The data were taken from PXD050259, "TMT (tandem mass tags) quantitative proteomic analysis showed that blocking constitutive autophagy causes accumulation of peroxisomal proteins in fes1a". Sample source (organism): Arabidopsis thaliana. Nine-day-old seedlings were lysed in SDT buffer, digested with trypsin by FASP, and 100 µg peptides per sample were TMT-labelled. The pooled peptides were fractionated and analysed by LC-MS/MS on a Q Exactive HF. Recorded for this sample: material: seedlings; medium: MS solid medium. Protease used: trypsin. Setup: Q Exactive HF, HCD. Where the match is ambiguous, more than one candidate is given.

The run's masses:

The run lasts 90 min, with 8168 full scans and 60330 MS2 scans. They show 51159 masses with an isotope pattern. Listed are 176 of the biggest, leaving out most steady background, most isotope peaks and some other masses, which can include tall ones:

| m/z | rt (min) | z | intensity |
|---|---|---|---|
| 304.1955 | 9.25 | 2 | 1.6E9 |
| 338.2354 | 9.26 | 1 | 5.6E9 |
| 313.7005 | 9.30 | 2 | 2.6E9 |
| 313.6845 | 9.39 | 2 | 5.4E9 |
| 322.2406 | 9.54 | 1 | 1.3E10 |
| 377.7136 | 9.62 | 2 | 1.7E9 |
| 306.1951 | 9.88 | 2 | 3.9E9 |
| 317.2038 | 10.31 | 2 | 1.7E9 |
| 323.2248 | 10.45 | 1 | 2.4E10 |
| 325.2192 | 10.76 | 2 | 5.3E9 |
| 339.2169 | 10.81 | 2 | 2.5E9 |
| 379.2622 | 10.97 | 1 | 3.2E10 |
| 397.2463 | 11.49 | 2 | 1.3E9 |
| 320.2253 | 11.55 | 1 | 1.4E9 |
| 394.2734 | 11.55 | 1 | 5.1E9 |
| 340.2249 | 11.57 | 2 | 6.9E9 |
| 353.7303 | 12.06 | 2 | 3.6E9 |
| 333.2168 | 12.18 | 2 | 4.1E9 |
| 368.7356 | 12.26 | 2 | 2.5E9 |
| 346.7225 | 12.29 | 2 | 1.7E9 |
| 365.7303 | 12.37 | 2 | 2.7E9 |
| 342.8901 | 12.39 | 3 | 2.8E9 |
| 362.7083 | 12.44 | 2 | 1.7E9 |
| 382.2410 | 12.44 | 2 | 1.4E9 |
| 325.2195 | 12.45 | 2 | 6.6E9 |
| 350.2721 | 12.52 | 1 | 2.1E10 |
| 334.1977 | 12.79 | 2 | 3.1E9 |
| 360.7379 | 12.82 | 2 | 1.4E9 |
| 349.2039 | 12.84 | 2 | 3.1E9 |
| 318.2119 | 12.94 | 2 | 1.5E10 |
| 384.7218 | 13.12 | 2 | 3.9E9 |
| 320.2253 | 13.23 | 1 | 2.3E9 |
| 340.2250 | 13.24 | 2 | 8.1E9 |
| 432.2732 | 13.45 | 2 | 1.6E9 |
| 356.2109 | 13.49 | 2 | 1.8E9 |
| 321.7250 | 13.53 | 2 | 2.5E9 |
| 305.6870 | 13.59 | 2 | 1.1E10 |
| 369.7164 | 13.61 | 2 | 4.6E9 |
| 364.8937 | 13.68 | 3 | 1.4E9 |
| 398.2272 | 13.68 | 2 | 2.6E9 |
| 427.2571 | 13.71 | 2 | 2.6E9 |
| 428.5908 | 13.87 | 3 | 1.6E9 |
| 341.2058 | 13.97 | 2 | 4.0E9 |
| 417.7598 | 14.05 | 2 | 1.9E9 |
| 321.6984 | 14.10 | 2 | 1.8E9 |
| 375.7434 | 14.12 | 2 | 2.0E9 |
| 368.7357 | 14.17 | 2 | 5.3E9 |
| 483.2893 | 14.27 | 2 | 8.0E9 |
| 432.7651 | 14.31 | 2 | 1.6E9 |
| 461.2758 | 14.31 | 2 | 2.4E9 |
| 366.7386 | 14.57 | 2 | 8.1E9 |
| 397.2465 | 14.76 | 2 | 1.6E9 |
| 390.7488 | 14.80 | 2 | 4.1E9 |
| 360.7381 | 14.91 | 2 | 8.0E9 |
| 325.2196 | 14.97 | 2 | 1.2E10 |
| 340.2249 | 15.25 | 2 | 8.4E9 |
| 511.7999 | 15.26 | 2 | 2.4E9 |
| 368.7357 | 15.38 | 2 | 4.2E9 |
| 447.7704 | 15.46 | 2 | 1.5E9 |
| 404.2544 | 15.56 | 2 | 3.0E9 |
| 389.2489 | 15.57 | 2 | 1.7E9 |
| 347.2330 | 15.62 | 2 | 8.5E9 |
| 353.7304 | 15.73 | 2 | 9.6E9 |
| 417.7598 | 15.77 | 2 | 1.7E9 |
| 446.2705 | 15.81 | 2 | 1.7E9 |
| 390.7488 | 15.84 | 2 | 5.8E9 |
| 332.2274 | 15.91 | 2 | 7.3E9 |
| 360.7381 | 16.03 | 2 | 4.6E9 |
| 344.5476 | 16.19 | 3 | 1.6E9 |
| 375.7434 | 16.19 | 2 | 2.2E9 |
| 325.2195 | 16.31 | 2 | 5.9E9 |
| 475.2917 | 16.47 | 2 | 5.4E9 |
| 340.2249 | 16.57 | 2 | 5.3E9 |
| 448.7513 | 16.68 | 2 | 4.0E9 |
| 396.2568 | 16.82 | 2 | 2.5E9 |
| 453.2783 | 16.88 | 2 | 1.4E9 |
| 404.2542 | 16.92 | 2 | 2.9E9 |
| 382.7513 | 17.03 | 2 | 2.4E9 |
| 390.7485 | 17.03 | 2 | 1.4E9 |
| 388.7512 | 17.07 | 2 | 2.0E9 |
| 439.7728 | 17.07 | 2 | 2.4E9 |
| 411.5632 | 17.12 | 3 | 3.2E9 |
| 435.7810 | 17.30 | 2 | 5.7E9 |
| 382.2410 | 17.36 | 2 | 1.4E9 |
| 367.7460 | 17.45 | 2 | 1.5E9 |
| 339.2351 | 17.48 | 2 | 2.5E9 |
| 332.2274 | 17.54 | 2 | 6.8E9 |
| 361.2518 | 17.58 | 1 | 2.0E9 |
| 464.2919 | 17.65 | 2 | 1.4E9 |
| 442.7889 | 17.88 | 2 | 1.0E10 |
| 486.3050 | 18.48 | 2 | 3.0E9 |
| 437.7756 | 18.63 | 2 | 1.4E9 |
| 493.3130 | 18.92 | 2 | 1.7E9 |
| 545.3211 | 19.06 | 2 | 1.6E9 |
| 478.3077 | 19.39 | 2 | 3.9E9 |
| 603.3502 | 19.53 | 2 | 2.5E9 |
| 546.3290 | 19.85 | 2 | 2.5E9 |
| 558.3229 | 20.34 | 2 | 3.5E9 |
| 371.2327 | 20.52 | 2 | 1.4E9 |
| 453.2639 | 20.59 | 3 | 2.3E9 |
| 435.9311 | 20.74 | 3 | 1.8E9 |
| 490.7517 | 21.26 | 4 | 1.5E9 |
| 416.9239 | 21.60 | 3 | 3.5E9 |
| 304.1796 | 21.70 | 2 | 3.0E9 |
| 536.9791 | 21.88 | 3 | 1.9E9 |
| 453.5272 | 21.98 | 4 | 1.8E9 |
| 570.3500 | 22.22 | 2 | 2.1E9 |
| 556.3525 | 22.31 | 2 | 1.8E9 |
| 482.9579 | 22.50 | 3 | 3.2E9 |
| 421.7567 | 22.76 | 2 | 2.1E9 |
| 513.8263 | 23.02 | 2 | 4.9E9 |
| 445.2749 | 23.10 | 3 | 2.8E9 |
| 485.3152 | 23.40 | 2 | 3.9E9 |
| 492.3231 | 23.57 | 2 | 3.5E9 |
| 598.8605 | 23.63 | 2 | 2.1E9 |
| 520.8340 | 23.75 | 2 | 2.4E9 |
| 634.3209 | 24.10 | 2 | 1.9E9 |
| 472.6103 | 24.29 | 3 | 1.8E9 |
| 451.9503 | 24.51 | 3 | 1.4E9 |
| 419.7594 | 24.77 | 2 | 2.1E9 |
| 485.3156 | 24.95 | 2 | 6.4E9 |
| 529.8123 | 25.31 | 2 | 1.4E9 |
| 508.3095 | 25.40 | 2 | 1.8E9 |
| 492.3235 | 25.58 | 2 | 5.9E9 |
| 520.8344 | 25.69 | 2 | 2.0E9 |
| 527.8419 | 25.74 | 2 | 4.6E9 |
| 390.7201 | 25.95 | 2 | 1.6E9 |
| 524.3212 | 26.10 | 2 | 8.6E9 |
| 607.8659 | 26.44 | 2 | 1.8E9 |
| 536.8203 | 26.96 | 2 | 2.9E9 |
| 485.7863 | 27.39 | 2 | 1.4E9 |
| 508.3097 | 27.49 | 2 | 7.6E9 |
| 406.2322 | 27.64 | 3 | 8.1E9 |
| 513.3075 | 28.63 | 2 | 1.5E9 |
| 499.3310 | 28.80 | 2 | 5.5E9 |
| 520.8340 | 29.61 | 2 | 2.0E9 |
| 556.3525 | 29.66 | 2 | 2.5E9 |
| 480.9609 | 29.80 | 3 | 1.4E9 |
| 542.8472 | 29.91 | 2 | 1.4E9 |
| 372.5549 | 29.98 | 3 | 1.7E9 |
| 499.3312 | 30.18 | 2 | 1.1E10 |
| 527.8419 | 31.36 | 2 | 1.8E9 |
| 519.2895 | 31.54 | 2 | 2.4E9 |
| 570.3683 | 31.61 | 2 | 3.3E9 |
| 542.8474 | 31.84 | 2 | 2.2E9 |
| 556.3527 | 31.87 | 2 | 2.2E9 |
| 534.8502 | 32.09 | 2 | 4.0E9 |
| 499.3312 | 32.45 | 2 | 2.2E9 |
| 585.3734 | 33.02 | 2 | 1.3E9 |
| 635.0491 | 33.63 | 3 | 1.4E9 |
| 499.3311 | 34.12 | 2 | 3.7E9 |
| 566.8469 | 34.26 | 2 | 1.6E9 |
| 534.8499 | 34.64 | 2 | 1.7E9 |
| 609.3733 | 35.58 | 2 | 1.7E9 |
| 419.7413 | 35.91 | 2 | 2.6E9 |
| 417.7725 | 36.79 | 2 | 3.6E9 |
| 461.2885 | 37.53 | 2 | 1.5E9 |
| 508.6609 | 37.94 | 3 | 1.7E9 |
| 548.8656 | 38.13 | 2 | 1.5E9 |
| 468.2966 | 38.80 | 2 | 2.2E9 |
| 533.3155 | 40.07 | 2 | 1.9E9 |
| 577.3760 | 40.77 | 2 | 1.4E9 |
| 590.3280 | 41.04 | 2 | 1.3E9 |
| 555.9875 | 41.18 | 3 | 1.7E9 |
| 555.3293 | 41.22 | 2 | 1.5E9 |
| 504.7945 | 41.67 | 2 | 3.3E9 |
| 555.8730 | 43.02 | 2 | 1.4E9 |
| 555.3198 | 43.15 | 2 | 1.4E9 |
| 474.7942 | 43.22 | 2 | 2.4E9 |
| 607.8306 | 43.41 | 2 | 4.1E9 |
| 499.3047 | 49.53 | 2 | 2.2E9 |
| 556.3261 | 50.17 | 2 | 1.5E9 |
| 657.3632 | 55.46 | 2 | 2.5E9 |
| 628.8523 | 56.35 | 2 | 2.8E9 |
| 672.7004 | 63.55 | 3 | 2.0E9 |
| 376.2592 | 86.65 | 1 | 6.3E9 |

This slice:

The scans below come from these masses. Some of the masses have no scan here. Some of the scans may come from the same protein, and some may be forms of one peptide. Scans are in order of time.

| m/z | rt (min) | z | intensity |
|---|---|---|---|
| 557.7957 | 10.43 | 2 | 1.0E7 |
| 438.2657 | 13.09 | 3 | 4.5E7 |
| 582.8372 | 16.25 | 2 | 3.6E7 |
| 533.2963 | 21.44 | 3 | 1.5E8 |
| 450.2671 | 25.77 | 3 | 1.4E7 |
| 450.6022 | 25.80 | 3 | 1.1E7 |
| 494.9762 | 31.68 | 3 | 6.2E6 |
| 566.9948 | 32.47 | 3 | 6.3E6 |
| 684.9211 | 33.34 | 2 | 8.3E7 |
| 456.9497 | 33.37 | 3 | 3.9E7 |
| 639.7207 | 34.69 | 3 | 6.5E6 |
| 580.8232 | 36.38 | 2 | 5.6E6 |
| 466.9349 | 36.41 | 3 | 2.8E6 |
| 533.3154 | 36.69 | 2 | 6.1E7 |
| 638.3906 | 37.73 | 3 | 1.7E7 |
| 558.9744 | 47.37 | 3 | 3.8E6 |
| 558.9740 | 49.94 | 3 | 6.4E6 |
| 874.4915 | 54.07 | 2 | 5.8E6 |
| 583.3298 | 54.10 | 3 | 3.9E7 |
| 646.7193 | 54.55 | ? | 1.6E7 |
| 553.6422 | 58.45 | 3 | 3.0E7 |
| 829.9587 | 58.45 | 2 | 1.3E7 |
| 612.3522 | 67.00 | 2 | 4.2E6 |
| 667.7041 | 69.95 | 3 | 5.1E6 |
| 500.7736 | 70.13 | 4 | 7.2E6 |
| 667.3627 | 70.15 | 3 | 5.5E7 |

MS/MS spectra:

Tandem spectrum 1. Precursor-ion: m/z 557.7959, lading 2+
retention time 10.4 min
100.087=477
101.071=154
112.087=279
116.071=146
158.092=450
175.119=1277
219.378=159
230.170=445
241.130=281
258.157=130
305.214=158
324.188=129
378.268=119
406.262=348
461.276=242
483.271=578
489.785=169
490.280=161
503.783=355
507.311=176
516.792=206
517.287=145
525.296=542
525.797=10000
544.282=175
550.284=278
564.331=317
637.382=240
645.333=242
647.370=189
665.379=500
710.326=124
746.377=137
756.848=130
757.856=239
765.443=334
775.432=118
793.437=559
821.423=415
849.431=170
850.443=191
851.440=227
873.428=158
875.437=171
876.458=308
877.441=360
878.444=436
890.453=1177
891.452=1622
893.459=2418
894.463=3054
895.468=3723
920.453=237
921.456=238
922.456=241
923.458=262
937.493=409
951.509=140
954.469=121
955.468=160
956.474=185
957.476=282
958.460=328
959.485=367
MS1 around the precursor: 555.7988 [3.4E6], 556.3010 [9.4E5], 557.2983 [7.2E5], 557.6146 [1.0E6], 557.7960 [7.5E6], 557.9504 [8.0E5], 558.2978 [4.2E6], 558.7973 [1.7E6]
Peak labels: 525.80 -> prec-CH4SO^2, 175.12 -> y(1), 793.44 -> b(5), 665.38 -> b(4), 158.09 -> y(1)-NH3, 406.26 -> b(1), 765.44 -> a(5), 564.33 -> b(3), 112.09 -> immonium R-NH3, 923.46 -> b(6)-H2O M+1, 645.33 -> y(6)-CH4SO, 922.46 -> b(6)-H2O, 637.38 -> a(4), 647.37 -> b(4)-H2O, 507.31 -> b(2), 544.28 -> y(5)-CH4SO, 305.21 -> whole tag, 101.07 -> immonium Q, 258.16 -> y(2)-CH4SO, 378.27 -> a(1), 775.43 -> b(5)-H2O
Best match: [+304.2071]-TTGTQM[+15.9949]R (90%)

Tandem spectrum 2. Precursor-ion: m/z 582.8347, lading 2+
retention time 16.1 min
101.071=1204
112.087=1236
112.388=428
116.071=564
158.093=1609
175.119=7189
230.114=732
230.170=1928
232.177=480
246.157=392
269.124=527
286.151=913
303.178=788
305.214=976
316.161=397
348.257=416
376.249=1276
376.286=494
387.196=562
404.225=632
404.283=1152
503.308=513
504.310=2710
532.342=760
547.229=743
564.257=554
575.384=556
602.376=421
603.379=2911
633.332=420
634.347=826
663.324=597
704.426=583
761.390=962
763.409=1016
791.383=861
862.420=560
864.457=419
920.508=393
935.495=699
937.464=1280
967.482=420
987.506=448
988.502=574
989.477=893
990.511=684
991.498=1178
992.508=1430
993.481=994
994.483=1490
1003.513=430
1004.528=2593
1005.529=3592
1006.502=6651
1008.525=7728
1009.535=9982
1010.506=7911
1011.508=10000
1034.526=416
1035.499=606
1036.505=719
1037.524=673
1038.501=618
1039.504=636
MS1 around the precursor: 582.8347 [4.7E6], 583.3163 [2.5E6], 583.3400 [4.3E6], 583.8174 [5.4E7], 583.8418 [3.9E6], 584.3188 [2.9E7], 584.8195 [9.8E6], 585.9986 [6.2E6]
Peak labels: 175.12 -> y(1), 603.38 -> b(3), 158.09 -> y(1)-NH3, 112.09 -> immonium R-NH3, 101.07 -> immonium Q, 404.28 -> b(1), 305.21 -> whole tag, 761.39 -> y(7), 532.34 -> b(2), 704.43 -> b(4), 575.38 -> a(3), 376.29 -> a(1), 633.33 -> y(6), 316.16 -> y(3)-NH3, 246.16 -> y(2)
Best match: [+304.2071]-VQATQSAR (99%)
Further peaks fit a co-eluting peptide: [+304.2071]-AQVC[+57.0215]TQR/2 at m/z 583.82, with 303.18 -> y(2), 404.23 -> y(3), 504.31 -> b(2), 564.26 -> y(4), 663.32 -> y(5), 763.41 -> b(4), 791.38 -> y(6), 864.46 -> b(5)

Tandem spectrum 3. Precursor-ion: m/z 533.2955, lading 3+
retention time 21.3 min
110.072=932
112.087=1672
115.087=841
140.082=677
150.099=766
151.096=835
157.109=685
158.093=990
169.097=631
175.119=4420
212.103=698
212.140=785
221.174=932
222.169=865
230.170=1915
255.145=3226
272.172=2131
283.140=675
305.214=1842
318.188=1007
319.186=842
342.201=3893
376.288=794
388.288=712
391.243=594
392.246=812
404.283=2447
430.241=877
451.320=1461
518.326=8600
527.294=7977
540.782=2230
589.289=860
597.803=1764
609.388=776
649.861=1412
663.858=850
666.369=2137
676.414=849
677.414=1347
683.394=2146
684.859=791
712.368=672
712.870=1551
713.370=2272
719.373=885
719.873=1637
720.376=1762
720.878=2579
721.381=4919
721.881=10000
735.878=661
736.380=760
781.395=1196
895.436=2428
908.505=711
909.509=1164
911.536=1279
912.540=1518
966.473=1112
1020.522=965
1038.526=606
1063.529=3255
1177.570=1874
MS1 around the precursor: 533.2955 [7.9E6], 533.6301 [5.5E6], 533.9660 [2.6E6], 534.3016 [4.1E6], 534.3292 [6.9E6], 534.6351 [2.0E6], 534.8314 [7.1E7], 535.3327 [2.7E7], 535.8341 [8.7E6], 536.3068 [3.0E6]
Peak labels: 518.33 -> b(2), 527.29 -> y(5), 175.12 -> y(1), 342.20 -> y(6)^2, 1063.53 -> y(10)-NH3, 255.15 -> y(2)-NH3, 404.28 -> b(1), 895.44 -> y(8)-NH3, 540.78 -> y(10)^2, 683.39 -> y(6), 666.37 -> y(6)-NH3, 272.17 -> y(2), 1177.57 -> y(11)-NH3, 305.21 -> whole tag, 597.80 -> y(11)^2, 112.09 -> immonium R-NH3, 781.40 -> y(7)-NH3, 966.47 -> y(9)-NH3, 158.09 -> y(1)-NH3, 430.24 -> y(4), 589.29 -> y(11)-NH3^2, 663.86 -> b(10)^2, 376.29 -> a(1), 212.10 -> internal NP, 157.11 -> y(1)-H2O, 283.14 -> internal NPA, 169.10 -> internal PA
Best match: [+304.2071]-VNPANDRPSAPR (99%)

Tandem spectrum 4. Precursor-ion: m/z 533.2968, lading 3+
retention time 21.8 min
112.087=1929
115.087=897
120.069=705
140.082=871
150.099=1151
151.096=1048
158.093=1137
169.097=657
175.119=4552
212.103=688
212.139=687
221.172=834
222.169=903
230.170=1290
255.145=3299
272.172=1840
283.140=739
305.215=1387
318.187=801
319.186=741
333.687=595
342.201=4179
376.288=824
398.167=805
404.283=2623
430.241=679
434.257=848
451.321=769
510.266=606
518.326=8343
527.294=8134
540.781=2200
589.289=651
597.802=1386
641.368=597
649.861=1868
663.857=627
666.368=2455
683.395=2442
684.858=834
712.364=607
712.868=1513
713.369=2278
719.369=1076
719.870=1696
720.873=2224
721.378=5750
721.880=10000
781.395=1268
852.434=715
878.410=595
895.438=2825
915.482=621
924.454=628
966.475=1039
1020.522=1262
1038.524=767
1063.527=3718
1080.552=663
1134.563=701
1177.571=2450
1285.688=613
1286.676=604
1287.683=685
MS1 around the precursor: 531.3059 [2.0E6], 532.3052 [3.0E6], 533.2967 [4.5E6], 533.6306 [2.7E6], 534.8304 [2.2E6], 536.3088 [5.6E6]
Same precursor as scan 3. Recurring here: scan 3's y(1), y(2), y(4), y(5), y(6), y(6)^2, y(10)^2 and y(11)^2.
Peak labels: 518.33 -> b(2), 527.29 -> y(5), 175.12 -> y(1), 342.20 -> y(6)^2, 1063.53 -> y(10)-NH3, 255.15 -> y(2)-NH3, 895.44 -> y(8)-NH3, 404.28 -> b(1), 666.37 -> y(6)-NH3, 1177.57 -> y(11)-NH3, 683.40 -> y(6), 540.78 -> y(10)^2, 112.09 -> immonium R-NH3, 272.17 -> y(2), 305.22 -> whole tag, 597.80 -> y(11)^2, 781.40 -> y(7)-NH3, 158.09 -> y(1)-NH3, 966.48 -> y(9)-NH3, 376.29 -> a(1), 398.17 -> internal PAND, 283.14 -> internal NPA, 212.10 -> internal NP, 430.24 -> y(4), 1080.55 -> y(10), 169.10 -> internal PA, 589.29 -> y(11)-NH3^2, 663.86 -> b(10)^2, 915.48 -> b(6), 510.27 -> y(5)-NH3, 333.69 -> y(6)-NH3^2
Best match: [+304.2071]-VNPANDRPSAPR (99%)

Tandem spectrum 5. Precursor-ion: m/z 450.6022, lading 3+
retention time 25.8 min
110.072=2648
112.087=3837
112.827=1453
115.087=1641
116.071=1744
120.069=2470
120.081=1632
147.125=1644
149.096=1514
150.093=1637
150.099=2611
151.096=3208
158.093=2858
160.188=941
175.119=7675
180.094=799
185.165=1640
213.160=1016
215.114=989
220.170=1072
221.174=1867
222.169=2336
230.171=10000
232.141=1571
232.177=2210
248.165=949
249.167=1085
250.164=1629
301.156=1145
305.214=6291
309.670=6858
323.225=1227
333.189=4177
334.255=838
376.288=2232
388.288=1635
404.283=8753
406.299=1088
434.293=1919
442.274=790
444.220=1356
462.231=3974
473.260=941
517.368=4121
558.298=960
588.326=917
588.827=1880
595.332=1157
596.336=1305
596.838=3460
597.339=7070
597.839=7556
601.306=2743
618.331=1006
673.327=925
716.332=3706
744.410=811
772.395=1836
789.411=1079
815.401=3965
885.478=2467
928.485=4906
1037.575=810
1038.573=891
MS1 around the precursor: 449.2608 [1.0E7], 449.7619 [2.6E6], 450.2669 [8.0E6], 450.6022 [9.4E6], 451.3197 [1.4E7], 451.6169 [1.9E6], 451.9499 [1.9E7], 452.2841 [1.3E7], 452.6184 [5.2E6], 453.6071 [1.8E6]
Peak labels: 404.28 -> b(1), 175.12 -> y(1), 309.67 -> y(5)^2, 305.21 -> whole tag, 928.49 -> y(8)-NH3, 333.19 -> y(3), 517.37 -> b(2), 462.23 -> y(4), 815.40 -> y(7)-NH3, 112.09 -> immonium R-NH3, 716.33 -> y(6)-NH3, 158.09 -> y(1)-NH3, 601.31 -> y(5)-NH3, 376.29 -> a(1), 232.14 -> y(2), 444.22 -> y(4)-H2O, 301.16 -> y(5)-NH3^2, 618.33 -> y(5), 215.11 -> y(2)-NH3, 473.26 -> y(8)^2
Best match: [+304.2071]-VIVDRETGR selected as M+1 (99%)

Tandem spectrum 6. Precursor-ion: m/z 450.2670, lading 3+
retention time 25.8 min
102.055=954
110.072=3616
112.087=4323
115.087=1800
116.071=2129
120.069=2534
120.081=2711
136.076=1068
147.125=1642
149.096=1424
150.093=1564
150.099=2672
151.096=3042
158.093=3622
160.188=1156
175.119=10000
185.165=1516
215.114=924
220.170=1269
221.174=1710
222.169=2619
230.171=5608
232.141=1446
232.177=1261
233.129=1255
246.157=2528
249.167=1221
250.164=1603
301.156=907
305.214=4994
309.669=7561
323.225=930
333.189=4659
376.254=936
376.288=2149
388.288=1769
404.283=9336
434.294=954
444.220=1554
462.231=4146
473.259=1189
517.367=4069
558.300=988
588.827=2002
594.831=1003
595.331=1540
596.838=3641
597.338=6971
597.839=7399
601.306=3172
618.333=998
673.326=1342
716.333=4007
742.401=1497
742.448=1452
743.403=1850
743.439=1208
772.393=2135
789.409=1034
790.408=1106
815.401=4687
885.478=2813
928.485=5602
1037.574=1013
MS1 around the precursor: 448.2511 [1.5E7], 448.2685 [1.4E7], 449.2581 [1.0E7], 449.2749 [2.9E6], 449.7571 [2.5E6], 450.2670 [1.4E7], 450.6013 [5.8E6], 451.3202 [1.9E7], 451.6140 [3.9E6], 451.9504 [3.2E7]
Peak labels: 175.12 -> y(1), 404.28 -> b(1), 309.67 -> y(5)^2, 928.49 -> y(8)-NH3, 305.21 -> whole tag, 815.40 -> y(7)-NH3, 333.19 -> y(3), 112.09 -> immonium R-NH3, 462.23 -> y(4), 517.37 -> b(2), 716.33 -> y(6)-NH3, 158.09 -> y(1)-NH3, 601.31 -> y(5)-NH3, 376.29 -> a(1), 444.22 -> y(4)-H2O, 232.14 -> y(2), 473.26 -> y(8)^2, 618.33 -> y(5), 102.06 -> immonium E, 215.11 -> y(2)-NH3, 301.16 -> y(5)-NH3^2
Best match: [+304.2071]-VIVDRETGR (99%)

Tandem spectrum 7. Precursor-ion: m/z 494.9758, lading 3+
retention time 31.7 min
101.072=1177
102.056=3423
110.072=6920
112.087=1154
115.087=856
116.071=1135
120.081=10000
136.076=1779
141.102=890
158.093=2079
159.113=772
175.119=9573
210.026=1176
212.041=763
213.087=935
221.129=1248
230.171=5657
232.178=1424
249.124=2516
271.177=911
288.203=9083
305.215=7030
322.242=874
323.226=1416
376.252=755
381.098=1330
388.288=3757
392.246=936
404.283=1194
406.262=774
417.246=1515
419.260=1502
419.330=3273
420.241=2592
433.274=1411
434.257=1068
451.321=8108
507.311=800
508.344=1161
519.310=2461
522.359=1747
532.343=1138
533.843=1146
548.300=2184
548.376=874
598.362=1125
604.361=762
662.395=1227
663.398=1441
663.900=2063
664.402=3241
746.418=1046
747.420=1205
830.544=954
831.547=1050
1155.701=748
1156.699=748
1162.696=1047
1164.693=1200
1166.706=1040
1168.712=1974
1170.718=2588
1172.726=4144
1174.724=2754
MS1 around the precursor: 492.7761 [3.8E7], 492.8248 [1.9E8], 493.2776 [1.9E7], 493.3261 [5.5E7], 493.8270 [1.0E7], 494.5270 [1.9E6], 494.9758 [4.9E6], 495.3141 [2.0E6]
Peak labels: 175.12 -> y(1), 288.20 -> y(2), 305.22 -> whole tag, 102.06 -> immonium E, 158.09 -> y(1)-NH3, 417.25 -> y(3), 112.09 -> immonium R-NH3, 533.84 -> b(4)^2, 598.36 -> b(5)^2, 434.26 -> b(1), 271.18 -> y(2)-NH3, 406.26 -> a(1)
Best match: [+304.2071]-EISK[+304.2071]ELR (40%) / [+304.2071]-K[+304.2071]VTEEIR (20%)

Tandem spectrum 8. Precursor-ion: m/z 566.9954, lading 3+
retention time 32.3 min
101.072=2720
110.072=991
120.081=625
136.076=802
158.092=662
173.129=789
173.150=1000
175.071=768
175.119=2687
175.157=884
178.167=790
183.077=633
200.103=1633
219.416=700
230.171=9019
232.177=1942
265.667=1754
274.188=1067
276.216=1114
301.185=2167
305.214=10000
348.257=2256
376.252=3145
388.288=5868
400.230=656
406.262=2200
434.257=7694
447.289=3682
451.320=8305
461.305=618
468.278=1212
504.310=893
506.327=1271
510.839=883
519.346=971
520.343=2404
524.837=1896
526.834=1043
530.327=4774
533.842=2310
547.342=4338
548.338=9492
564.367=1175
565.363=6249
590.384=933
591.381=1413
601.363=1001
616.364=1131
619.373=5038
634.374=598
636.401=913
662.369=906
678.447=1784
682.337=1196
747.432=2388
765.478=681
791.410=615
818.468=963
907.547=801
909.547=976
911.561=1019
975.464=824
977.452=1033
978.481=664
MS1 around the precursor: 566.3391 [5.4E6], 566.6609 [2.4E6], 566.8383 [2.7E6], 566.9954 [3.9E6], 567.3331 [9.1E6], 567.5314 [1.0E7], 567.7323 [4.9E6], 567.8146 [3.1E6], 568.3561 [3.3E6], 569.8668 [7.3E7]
Peak labels: 305.21 -> whole tag, 548.34 -> b(3), 451.32 -> y(1), 565.36 -> y(2), 619.37 -> b(4), 530.33 -> b(3)-H2O, 447.29 -> b(2), 376.25 -> b(1), 101.07 -> immonium Q, 520.34 -> a(3), 747.43 -> b(5), 348.26 -> a(1), 678.45 -> y(3), 591.38 -> a(4), 601.36 -> b(4)-H2O, 818.47 -> b(6), 765.48 -> y(4)
Best match: [+304.2071]-AATAQAN[+0.9840]SLNK[+304.2071] selected as M+1 (85%)

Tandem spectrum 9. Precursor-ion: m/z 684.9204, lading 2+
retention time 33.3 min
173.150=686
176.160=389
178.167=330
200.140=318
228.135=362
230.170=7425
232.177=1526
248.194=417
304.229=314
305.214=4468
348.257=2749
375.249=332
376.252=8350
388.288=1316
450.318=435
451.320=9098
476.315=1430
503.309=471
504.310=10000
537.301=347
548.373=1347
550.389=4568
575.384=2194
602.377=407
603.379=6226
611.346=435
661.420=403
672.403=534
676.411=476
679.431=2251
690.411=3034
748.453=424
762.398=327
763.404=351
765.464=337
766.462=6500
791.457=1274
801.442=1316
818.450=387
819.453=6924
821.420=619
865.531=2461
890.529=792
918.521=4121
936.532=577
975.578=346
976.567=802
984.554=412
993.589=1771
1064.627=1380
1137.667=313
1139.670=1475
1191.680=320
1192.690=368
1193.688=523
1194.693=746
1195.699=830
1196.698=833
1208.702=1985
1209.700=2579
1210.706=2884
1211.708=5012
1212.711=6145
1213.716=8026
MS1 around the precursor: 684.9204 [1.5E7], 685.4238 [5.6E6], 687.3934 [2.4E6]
Peak labels: 504.31 -> b(2), 451.32 -> y(1), 376.25 -> b(1), 819.45 -> b(5), 766.46 -> y(4), 603.38 -> b(3), 550.39 -> y(2), 305.21 -> whole tag, 918.52 -> b(6), 690.41 -> b(4), 348.26 -> a(1), 865.53 -> y(5), 679.43 -> y(3), 575.38 -> a(3), 993.59 -> y(6), 476.32 -> a(2), 801.44 -> b(5)-H2O, 791.46 -> a(5), 976.57 -> y(6)-NH3, 890.53 -> a(6), 672.40 -> b(4)-H2O, 676.41 -> prec-NH3^2, 748.45 -> y(4)-H2O, 661.42 -> y(3)-H2O, 228.14 -> internal QV, 975.58 -> y(6)-H2O, 200.14 -> internal QV-CO
Best match: [+304.2071]-AQVSEVK[+304.2071] (99%)

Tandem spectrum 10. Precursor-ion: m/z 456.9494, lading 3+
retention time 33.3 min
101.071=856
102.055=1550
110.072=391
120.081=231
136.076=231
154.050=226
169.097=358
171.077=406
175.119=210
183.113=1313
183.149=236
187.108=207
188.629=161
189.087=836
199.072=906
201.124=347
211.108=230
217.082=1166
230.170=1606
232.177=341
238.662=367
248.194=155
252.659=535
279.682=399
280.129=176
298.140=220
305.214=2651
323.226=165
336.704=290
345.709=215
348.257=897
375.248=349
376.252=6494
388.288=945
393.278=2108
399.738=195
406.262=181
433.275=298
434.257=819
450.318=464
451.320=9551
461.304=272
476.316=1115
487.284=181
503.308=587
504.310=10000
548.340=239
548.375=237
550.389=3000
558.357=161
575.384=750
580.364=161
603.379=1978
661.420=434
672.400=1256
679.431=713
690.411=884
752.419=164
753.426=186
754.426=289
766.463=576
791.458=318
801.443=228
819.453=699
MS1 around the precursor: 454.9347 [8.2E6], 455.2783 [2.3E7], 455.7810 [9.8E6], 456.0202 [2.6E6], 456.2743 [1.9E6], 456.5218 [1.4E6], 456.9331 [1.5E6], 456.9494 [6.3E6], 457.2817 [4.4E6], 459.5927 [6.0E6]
Same neutral mass as scan 9, in a different charge state and at about the same time. Recurring here: scan 9's b(2), b(3), b(4), b(5), y(1), y(2), y(3) and y(4).
Peak labels: 504.31 -> b(2), 451.32 -> y(1), 376.25 -> b(1), 550.39 -> y(2), 305.21 -> whole tag, 603.38 -> b(3), 102.06 -> immonium E, 672.40 -> b(4)-H2O, 217.08 -> internal SE, 476.32 -> a(2), 199.07 -> internal SE-H2O, 348.26 -> a(1), 690.41 -> b(4), 101.07 -> immonium Q, 189.09 -> internal SE-CO, 575.38 -> a(3), 679.43 -> y(3), 819.45 -> b(5), 766.46 -> y(4), 661.42 -> y(3)-H2O, 169.10 -> internal VS-H2O, 791.46 -> a(5), 801.44 -> b(5)-H2O, 187.11 -> internal VS, 487.28 -> b(2)-NH3
Best match: [+304.2071]-AQVSEVK[+304.2071] (99%)

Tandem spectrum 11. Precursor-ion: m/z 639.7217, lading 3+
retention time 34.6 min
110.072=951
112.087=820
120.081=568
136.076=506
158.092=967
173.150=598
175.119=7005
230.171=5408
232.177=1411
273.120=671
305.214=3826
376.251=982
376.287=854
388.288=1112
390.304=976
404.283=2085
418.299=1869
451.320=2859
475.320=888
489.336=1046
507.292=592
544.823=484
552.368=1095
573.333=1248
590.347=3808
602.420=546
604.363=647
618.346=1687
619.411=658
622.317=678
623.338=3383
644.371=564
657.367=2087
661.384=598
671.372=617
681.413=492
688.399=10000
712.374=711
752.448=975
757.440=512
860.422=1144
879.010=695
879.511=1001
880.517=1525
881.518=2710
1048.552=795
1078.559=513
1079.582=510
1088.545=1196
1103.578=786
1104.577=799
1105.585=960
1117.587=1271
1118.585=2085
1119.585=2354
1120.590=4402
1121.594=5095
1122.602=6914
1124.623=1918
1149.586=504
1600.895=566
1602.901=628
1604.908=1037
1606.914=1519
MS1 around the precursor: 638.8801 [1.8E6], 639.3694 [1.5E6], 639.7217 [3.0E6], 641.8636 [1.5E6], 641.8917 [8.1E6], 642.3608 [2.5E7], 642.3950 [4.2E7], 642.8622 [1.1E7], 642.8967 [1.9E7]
Peak labels: 305.21 -> whole tag, 451.32 -> y(1), 404.28 -> b(1), 552.37 -> y(2), 752.45 -> y(4), 475.32 -> b(2), 376.29 -> a(1), 604.36 -> b(3), 757.44 -> y(8)^2, 681.41 -> y(3)
Best match: [+304.2071]-VAEK[+304.2071]EAETK[+304.2071] (90%)

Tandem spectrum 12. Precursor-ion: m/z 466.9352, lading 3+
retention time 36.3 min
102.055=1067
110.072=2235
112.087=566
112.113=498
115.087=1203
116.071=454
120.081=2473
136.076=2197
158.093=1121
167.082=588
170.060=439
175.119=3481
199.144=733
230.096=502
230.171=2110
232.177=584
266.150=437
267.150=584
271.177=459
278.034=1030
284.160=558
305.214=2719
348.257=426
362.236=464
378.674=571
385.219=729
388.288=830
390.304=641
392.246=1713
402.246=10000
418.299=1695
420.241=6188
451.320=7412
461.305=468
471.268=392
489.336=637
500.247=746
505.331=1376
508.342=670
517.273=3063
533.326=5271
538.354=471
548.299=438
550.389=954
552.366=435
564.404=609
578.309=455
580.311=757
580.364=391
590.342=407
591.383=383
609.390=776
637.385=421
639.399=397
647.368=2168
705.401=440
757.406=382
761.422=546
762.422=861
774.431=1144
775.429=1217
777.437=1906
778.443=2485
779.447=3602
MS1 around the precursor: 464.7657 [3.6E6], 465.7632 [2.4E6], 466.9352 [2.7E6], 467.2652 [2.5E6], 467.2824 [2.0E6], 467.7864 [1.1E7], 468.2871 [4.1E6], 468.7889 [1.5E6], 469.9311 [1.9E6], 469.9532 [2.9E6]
Peak labels: 451.32 -> y(1), 420.24 -> b(1), 533.33 -> b(2), 305.21 -> whole tag, 392.25 -> a(1), 505.33 -> a(2), 609.39 -> y(3), 552.37 -> y(2), 591.38 -> y(3)-H2O
Best match: [+304.2071]-DIPC[+57.0215]GTK[+304.2071] (85%)

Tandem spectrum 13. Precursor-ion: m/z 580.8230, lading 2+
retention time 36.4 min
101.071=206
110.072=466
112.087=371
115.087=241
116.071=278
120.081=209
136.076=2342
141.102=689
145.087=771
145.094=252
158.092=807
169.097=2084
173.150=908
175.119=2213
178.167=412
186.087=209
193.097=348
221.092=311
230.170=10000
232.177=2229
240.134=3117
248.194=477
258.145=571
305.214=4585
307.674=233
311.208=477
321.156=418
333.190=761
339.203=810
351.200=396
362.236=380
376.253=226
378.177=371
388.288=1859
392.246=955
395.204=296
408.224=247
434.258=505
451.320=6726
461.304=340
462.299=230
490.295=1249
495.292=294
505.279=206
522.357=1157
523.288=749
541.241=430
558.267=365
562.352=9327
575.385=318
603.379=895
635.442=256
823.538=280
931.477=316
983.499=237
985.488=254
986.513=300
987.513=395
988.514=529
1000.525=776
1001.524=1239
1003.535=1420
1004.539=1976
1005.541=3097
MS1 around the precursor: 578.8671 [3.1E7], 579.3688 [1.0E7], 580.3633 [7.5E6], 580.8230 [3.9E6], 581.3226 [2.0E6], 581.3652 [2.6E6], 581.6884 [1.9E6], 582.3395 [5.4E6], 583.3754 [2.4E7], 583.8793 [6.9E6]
Peak labels: 305.21 -> whole tag, 136.08 -> immonium Y, 175.12 -> y(1), 490.30 -> b(2), 603.38 -> b(3), 158.09 -> y(1)-NH3, 541.24 -> y(4)-NH3, 321.16 -> y(2)-NH3, 362.24 -> b(1), 378.18 -> y(3)-NH3, 112.09 -> immonium R-NH3, 558.27 -> y(4), 575.39 -> a(3), 395.20 -> y(3), 462.30 -> a(2), 101.07 -> immonium Q
Best match: [+304.2071]-GQIYGYR (90%)

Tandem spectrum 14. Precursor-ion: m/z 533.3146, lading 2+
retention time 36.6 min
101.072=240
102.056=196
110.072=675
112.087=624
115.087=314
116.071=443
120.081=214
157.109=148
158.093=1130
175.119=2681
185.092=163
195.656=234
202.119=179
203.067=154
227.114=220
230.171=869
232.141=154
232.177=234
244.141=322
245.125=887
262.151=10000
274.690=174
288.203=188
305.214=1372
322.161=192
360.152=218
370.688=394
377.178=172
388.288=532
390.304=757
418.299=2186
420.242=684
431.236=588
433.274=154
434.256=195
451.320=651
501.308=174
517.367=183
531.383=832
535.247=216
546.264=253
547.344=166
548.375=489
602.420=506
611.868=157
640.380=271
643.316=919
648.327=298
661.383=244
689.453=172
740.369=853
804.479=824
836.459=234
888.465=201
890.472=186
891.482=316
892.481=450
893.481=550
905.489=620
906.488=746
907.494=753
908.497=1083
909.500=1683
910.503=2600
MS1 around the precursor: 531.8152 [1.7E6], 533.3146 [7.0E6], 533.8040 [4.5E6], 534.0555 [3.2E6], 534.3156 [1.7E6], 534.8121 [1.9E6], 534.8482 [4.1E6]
Peak labels: 262.15 -> y(2), 175.12 -> y(1), 418.30 -> b(1), 305.21 -> whole tag, 158.09 -> y(1)-NH3, 245.13 -> y(2)-NH3, 531.38 -> b(2), 804.48 -> b(5), 390.30 -> a(1), 112.09 -> immonium R-NH3, 602.42 -> b(3), 244.14 -> y(2)-H2O, 648.33 -> y(6), 360.15 -> y(3)-NH3, 535.25 -> y(5), 377.18 -> y(3), 689.45 -> b(4), 203.07 -> internal SD, 157.11 -> y(1)-H2O
Best match: [+304.2071]-LLASDSR (99%)

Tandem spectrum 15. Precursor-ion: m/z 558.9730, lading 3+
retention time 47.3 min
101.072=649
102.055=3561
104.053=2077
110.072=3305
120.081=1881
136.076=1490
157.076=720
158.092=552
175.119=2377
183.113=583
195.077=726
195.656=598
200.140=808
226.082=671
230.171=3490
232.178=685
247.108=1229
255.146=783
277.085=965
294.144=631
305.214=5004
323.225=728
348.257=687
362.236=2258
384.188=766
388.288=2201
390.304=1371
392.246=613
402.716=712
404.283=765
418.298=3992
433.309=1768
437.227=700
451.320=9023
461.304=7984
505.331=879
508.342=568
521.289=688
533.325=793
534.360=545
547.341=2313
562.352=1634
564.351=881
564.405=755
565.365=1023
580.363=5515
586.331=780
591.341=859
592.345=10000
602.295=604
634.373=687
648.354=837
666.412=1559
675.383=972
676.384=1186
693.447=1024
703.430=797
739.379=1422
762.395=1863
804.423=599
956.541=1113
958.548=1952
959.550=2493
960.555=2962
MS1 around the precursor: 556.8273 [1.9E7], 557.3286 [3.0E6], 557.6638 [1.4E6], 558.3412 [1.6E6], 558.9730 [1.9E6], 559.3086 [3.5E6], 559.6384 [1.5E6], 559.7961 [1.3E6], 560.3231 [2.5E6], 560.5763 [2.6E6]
Peak labels: 592.35 -> b(3), 451.32 -> y(1), 461.30 -> b(2), 580.36 -> y(2), 305.21 -> whole tag, 102.06 -> immonium E, 362.24 -> b(1), 104.05 -> immonium M, 433.31 -> a(2), 562.35 -> y(2)-H2O, 739.38 -> b(4), 693.45 -> y(3), 675.38 -> b(4)-CH4SO, 564.35 -> a(3), 804.42 -> b(5)-CH4SO
Best match: [+304.2071]-GVMM[+15.9949]ENIEK[+304.2071] (99%)

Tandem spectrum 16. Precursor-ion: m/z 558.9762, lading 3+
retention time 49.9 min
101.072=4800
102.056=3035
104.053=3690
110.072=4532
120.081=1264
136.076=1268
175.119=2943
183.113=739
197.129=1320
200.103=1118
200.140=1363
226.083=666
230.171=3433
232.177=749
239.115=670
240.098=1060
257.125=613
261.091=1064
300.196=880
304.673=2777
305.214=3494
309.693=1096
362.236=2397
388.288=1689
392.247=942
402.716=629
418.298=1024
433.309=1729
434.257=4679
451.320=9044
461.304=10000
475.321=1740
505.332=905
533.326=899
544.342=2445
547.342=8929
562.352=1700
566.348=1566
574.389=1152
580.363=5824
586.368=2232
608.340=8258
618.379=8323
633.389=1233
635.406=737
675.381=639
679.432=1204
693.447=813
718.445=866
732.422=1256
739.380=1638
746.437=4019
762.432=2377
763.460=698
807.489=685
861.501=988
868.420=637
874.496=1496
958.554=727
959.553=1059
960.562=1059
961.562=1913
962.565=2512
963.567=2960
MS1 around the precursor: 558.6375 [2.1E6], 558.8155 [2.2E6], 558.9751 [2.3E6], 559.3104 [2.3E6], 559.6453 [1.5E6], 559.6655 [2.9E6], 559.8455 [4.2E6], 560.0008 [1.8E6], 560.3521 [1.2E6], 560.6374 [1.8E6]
The same precursor as scan 15, but 3 min later. A modification may sit on another residue here, which would move the fragments between the two sites. The peaks in common include scan 15's b(1), b(2), b(4), y(1), y(2) and y(3).
Peak labels: 461.30 -> b(2), 451.32 -> y(1), 608.34 -> b(3), 580.36 -> y(2), 104.05 -> immonium M, 305.21 -> whole tag, 102.06 -> immonium E, 544.34 -> b(3)-CH4SO, 362.24 -> b(1), 433.31 -> a(2), 562.35 -> y(2)-H2O, 739.38 -> b(4), 693.45 -> y(3), 807.49 -> y(4), 675.38 -> b(4)-CH4SO, 868.42 -> b(5)
Best match: [+304.2071]-GVM[+15.9949]MENIEK[+304.2071] (99%)
Further peaks fit a co-eluting peptide: [+304.2071]-SLQEVHLDK[+304.2071]/3 at m/z 559.67, with 505.33 -> b(2), 566.35 -> y(2), 633.39 -> b(3), 679.43 -> y(3), 762.43 -> b(4), 861.50 -> b(5)

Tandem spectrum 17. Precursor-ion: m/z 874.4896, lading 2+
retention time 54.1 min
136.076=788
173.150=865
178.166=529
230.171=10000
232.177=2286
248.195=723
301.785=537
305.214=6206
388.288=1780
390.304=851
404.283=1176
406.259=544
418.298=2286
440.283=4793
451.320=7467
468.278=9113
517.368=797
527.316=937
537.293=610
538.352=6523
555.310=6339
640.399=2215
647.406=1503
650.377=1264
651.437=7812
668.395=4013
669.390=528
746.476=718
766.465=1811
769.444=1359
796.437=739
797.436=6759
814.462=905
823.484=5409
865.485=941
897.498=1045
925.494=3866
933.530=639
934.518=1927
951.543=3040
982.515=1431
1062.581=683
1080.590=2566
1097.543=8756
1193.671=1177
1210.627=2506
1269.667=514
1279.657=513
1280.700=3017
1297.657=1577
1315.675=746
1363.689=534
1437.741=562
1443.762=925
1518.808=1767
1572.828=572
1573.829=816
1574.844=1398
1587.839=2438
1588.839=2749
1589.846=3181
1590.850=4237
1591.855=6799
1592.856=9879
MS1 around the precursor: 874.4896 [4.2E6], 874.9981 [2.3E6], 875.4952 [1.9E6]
Peak labels: 468.28 -> b(1), 1097.54 -> b(7), 651.44 -> y(3), 451.32 -> y(1), 797.44 -> b(4), 538.35 -> y(2), 555.31 -> b(2), 305.21 -> whole tag, 823.48 -> y(5), 440.28 -> a(1), 668.40 -> b(3), 925.49 -> b(5), 951.54 -> y(6), 1280.70 -> y(9), 1080.59 -> y(7), 1210.63 -> b(8), 640.40 -> a(3), 934.52 -> y(6)-NH3, 766.47 -> y(4), 1297.66 -> b(9), 982.52 -> b(6), 769.44 -> a(4), 650.38 -> b(3)-H2O, 1193.67 -> y(8), 897.50 -> a(5), 865.49 -> prec-H2O^2, 527.32 -> a(2), 136.08 -> immonium Y, 1062.58 -> y(7)-H2O, 933.53 -> y(6)-H2O, 537.29 -> b(2)-H2O, 1269.67 -> a(9), 1279.66 -> b(9)-H2O
Best match: [+304.2071]-YSLEQGDLSK[+304.2071] (99%)

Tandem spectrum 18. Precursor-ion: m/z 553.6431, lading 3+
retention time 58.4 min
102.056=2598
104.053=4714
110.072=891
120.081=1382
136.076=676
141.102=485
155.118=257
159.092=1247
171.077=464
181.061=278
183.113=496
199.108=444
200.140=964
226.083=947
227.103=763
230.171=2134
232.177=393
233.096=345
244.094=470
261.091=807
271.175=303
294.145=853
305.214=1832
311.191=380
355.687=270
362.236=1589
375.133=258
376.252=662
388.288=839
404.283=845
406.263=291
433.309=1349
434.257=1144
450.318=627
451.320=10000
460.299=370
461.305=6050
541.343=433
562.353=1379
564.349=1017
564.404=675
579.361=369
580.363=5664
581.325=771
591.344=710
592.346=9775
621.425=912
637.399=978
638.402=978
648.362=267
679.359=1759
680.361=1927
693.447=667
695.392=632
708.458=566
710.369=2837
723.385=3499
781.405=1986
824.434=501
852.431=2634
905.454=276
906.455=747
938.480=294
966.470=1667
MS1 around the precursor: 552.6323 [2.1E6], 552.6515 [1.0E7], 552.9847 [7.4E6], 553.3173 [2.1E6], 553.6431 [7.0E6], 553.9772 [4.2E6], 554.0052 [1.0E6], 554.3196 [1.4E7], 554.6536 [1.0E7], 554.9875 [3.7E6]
Compared with scan 15, this peptide measures about 15.99 Da lighter. Shared peaks include scan 15's b(1), b(2), b(3), y(1), y(2) and y(3). Shifted by that mass: that scan's b(4) to 723.39.
Peak labels: 451.32 -> y(1), 592.35 -> b(3), 461.31 -> b(2), 580.36 -> y(2), 104.05 -> immonium M, 723.39 -> b(4), 852.43 -> b(5), 102.06 -> immonium E, 305.21 -> whole tag, 966.47 -> b(6), 362.24 -> b(1), 562.35 -> y(2)-H2O, 433.31 -> a(2), 564.35 -> a(3), 226.08 -> internal EN-H2O, 261.09 -> internal ME, 693.45 -> y(3), 695.39 -> a(4), 824.43 -> a(5), 244.09 -> internal EN, 233.10 -> internal ME-CO, 938.48 -> a(6), 375.13 -> internal MEN
Best match: [+304.2071]-GVMMENIEK[+304.2071] (99%)
Further peaks fit a co-eluting peptide: [+304.2071]-EFEAATSGLK[+304.2071]/3 at m/z 554.32, with 564.40 -> y(2), 581.33 -> b(2), 621.43 -> y(3), 708.46 -> y(4), 710.37 -> b(3), 781.41 -> b(4)

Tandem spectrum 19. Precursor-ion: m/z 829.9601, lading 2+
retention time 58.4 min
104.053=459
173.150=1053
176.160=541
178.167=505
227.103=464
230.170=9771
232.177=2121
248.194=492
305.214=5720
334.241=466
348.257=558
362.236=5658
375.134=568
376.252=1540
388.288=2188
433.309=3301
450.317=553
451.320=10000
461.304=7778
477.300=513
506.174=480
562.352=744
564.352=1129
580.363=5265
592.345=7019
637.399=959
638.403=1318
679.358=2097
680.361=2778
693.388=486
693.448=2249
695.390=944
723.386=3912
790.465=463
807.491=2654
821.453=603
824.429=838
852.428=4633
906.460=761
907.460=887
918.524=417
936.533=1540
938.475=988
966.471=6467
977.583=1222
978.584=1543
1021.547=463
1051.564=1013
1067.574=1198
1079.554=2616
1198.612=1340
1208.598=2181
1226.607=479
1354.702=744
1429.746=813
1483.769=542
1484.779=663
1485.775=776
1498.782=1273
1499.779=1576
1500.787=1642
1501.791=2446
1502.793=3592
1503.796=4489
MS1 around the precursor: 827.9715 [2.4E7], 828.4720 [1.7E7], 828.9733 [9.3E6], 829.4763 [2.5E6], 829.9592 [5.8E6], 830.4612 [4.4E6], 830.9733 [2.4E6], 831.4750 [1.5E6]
The same neutral mass as scan 18, at another charge and at about the same time. The peaks in common include scan 18's b(2), b(3), b(4), b(5), b(6), y(1), y(2) and y(3).
Peak labels: 451.32 -> y(1), 461.30 -> b(2), 592.35 -> b(3), 966.47 -> b(6), 305.21 -> whole tag, 362.24 -> b(1), 580.36 -> y(2), 852.43 -> b(5), 723.39 -> b(4), 433.31 -> a(2), 807.49 -> y(4), 1079.55 -> b(7), 693.45 -> y(3), 1208.60 -> b(8), 936.53 -> y(5), 1198.61 -> y(7), 1067.57 -> y(6), 564.35 -> a(3), 1051.56 -> a(7), 938.48 -> a(6), 695.39 -> a(4), 824.43 -> a(5), 562.35 -> y(2)-H2O, 821.45 -> prec-NH3^2, 375.13 -> internal MEN, 506.17 -> internal MMEN, 334.24 -> a(1), 790.47 -> y(4)-NH3, 104.05 -> immonium M, 918.52 -> y(5)-H2O
Best match: [+304.2071]-GVMMENIEK[+304.2071] (99%)

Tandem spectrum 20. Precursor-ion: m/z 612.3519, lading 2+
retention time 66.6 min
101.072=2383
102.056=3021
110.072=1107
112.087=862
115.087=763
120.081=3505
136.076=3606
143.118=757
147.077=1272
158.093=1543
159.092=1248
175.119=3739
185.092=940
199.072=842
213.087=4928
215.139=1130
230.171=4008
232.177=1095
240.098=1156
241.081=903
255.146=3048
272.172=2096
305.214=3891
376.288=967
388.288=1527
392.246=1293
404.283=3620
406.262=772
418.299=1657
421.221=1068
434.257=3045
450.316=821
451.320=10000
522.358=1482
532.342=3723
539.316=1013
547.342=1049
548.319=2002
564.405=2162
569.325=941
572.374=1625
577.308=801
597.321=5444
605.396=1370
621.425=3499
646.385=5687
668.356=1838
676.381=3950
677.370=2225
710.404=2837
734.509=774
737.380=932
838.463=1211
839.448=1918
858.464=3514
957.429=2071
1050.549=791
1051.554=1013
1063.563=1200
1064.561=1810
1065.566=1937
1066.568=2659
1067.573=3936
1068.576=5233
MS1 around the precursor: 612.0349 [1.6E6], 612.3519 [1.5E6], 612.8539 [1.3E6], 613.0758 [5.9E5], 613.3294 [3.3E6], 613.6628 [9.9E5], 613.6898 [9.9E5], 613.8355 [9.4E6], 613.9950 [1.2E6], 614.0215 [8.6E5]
Peak labels: 676.38 -> b(3), 305.21 -> whole tag, 175.12 -> y(1), 136.08 -> immonium Y, 255.15 -> y(2)-NH3, 102.06 -> immonium E, 272.17 -> y(2), 548.32 -> y(4), 839.45 -> b(4), 418.30 -> b(1), 158.09 -> y(1)-NH3, 547.34 -> b(2), 112.09 -> immonium R-NH3
Best match: [+304.2071]-LEEYLPR (99%)
Further peaks fit a co-eluting peptide: [+304.2071]-VQNPDLEIGIK[+304.2071]/3 at m/z 612.04, with 451.32 -> y(1), 532.34 -> b(2), 564.41 -> y(2), 621.43 -> y(3), 646.39 -> b(3), 734.51 -> y(4), 858.46 -> b(5)

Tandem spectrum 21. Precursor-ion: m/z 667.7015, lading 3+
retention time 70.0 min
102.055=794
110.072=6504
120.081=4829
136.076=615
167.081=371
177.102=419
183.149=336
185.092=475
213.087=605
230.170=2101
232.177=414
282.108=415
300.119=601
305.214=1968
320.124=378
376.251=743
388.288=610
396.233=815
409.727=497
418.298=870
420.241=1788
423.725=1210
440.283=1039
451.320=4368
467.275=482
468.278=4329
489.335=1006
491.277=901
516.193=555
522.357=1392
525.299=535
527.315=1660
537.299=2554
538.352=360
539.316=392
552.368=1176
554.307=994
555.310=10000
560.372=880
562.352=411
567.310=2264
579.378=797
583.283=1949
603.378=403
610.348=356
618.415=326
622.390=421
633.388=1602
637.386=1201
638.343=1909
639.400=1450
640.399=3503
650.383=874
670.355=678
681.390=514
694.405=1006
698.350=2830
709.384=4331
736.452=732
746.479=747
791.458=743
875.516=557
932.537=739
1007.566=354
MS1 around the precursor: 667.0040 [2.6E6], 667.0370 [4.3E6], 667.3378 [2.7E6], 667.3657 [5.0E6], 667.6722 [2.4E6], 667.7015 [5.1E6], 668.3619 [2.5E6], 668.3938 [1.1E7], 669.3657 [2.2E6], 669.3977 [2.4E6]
Peak labels: 110.07 -> immonium H, 120.08 -> immonium F, 451.32 -> y(1), 709.38 -> b(4), 305.21 -> whole tag, 583.28 -> b(8)^2, 638.34 -> b(3), 420.24 -> b(1), 522.36 -> y(2), 423.73 -> b(5)^2, 637.39 -> y(3), 491.28 -> b(2), 932.54 -> y(6)-H2O, 736.45 -> y(4), 681.39 -> a(4), 320.12 -> internal FGD, 610.35 -> a(3), 1007.57 -> y(7)
Best match: [+304.2071]-DAFAHFGDVVDAK[+304.2071] selected as M+1 (99%)

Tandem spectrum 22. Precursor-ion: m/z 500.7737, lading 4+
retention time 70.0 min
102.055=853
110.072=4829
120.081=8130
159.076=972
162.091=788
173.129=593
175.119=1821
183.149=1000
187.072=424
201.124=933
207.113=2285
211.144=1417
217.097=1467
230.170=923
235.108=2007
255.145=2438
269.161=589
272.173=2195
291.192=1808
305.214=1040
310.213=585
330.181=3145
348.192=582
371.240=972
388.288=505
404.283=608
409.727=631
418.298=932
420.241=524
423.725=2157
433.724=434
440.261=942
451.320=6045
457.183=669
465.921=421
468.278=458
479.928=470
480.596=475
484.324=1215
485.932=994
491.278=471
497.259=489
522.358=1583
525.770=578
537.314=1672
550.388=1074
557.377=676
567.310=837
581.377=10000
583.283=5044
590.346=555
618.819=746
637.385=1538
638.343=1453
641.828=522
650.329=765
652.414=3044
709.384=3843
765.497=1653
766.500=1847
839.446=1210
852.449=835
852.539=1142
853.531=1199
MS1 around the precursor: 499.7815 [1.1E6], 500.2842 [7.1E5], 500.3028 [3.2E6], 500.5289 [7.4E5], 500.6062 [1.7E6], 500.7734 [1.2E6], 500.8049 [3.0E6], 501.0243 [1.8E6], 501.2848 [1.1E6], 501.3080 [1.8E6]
Peak labels: 120.08 -> immonium F, 451.32 -> y(1), 583.28 -> b(8)^2, 110.07 -> immonium H, 709.38 -> b(4), 423.73 -> b(5)^2, 522.36 -> y(2), 637.39 -> y(3), 638.34 -> b(3), 305.21 -> whole tag, 457.18 -> internal HFGD, 525.77 -> b(7)^2, 420.24 -> b(1), 497.26 -> b(6)^2, 491.28 -> b(2)
Best match: [+304.2071]-DAFAHFGDVVDAK[+304.2071] (99%)

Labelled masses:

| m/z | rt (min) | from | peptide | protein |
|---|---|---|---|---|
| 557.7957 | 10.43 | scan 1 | [+304.2071]-TTGTQM[+15.9949]R | VAMP721 |
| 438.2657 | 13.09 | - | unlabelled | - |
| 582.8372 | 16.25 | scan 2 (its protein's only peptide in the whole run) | [+304.2071]-VQATQSAR | DSI-1VOC (A0A178W443) (rests on one peptide) |
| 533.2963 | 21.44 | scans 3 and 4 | [+304.2071]-VNPANDRPSAPR | RBG2 |
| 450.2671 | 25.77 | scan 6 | [+304.2071]-VIVDRETGR | RBG2 |
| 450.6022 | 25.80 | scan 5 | [+304.2071]-VIVDRETGR selected as M+1 | RBG2 |
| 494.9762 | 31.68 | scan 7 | [+304.2071]-EISK[+304.2071]ELR (only a guess) | - |
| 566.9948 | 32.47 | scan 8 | [+304.2071]-AATAQAN[+0.9840]SLNK[+304.2071] selected as M+1 | VAMP721 (or a close relative) |
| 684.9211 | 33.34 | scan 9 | [+304.2071]-AQVSEVK[+304.2071] | VAMP721 (or a close relative) |
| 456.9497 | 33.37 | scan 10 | [+304.2071]-AQVSEVK[+304.2071] | VAMP721 (or a close relative) |
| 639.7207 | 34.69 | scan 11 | [+304.2071]-VAEK[+304.2071]EAETK[+304.2071] | hypothetical protein (A0A654ERL1) |
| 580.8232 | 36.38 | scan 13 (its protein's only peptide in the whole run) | [+304.2071]-GQIYGYR | PLDBETA1 (or a close relative) (rests on one peptide) |
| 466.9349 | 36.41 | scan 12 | [+304.2071]-DIPC[+57.0215]GTK[+304.2071] | hypothetical protein (A0A654ERL1) |
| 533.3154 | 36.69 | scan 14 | [+304.2071]-LLASDSR | ORP3C |
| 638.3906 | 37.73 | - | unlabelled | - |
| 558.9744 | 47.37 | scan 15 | [+304.2071]-GVMM[+15.9949]ENIEK[+304.2071] | VAMP721 (or a close relative) |
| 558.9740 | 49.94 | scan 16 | [+304.2071]-GVM[+15.9949]MENIEK[+304.2071] | VAMP721 (or a close relative) |
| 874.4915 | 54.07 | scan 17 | [+304.2071]-YSLEQGDLSK[+304.2071] | ORP3C |
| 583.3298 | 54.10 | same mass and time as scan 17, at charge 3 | [+304.2071]-YSLEQGDLSK[+304.2071] | ORP3C |
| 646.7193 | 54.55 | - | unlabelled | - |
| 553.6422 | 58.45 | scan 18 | [+304.2071]-GVMMENIEK[+304.2071] | VAMP721 (or a close relative) |
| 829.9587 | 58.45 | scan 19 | [+304.2071]-GVMMENIEK[+304.2071] | VAMP721 (or a close relative) |
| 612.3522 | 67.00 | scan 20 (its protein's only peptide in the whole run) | [+304.2071]-LEEYLPR | MSF3.15 (rests on one peptide) |
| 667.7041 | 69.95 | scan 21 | [+304.2071]-DAFAHFGDVVDAK[+304.2071] selected as M+1 | RBG2 |
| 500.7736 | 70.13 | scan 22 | [+304.2071]-DAFAHFGDVVDAK[+304.2071] | RBG2 |
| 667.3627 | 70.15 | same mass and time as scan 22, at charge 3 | [+304.2071]-DAFAHFGDVVDAK[+304.2071] | RBG2 |

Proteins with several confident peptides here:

- Scans 1, 8, 9, 10, 15, 16, 18 and 19: 4 peptides of Vesicle-associated membrane protein 721 (VAMP721, Q9ZTW3). These scans cover residues 98-108, 136-151 and 178-184 of its 219 residues. 3 of the peptides could also come from a close relative.
- Scans 3, 4, 5, 6, 21 and 22: 3 peptides of Glycine-rich RNA-binding protein 2, mitochondrial (RBG2, Q9SVM8). These scans cover residues 53-74 and 108-119 of its 158 residues.
- Scans 11 and 12: 2 peptides of hypothetical protein (AN1_LOCUS7394, A0A654ERL1). These scans cover residues 97-103 and 226-234 of its 356 residues.
- Scans 14 and 17: 2 peptides of Oxysterol-binding protein-related protein 3C (ORP3C, Q93Y40). These scans cover residues 347-353 and 359-368 of its 457 residues.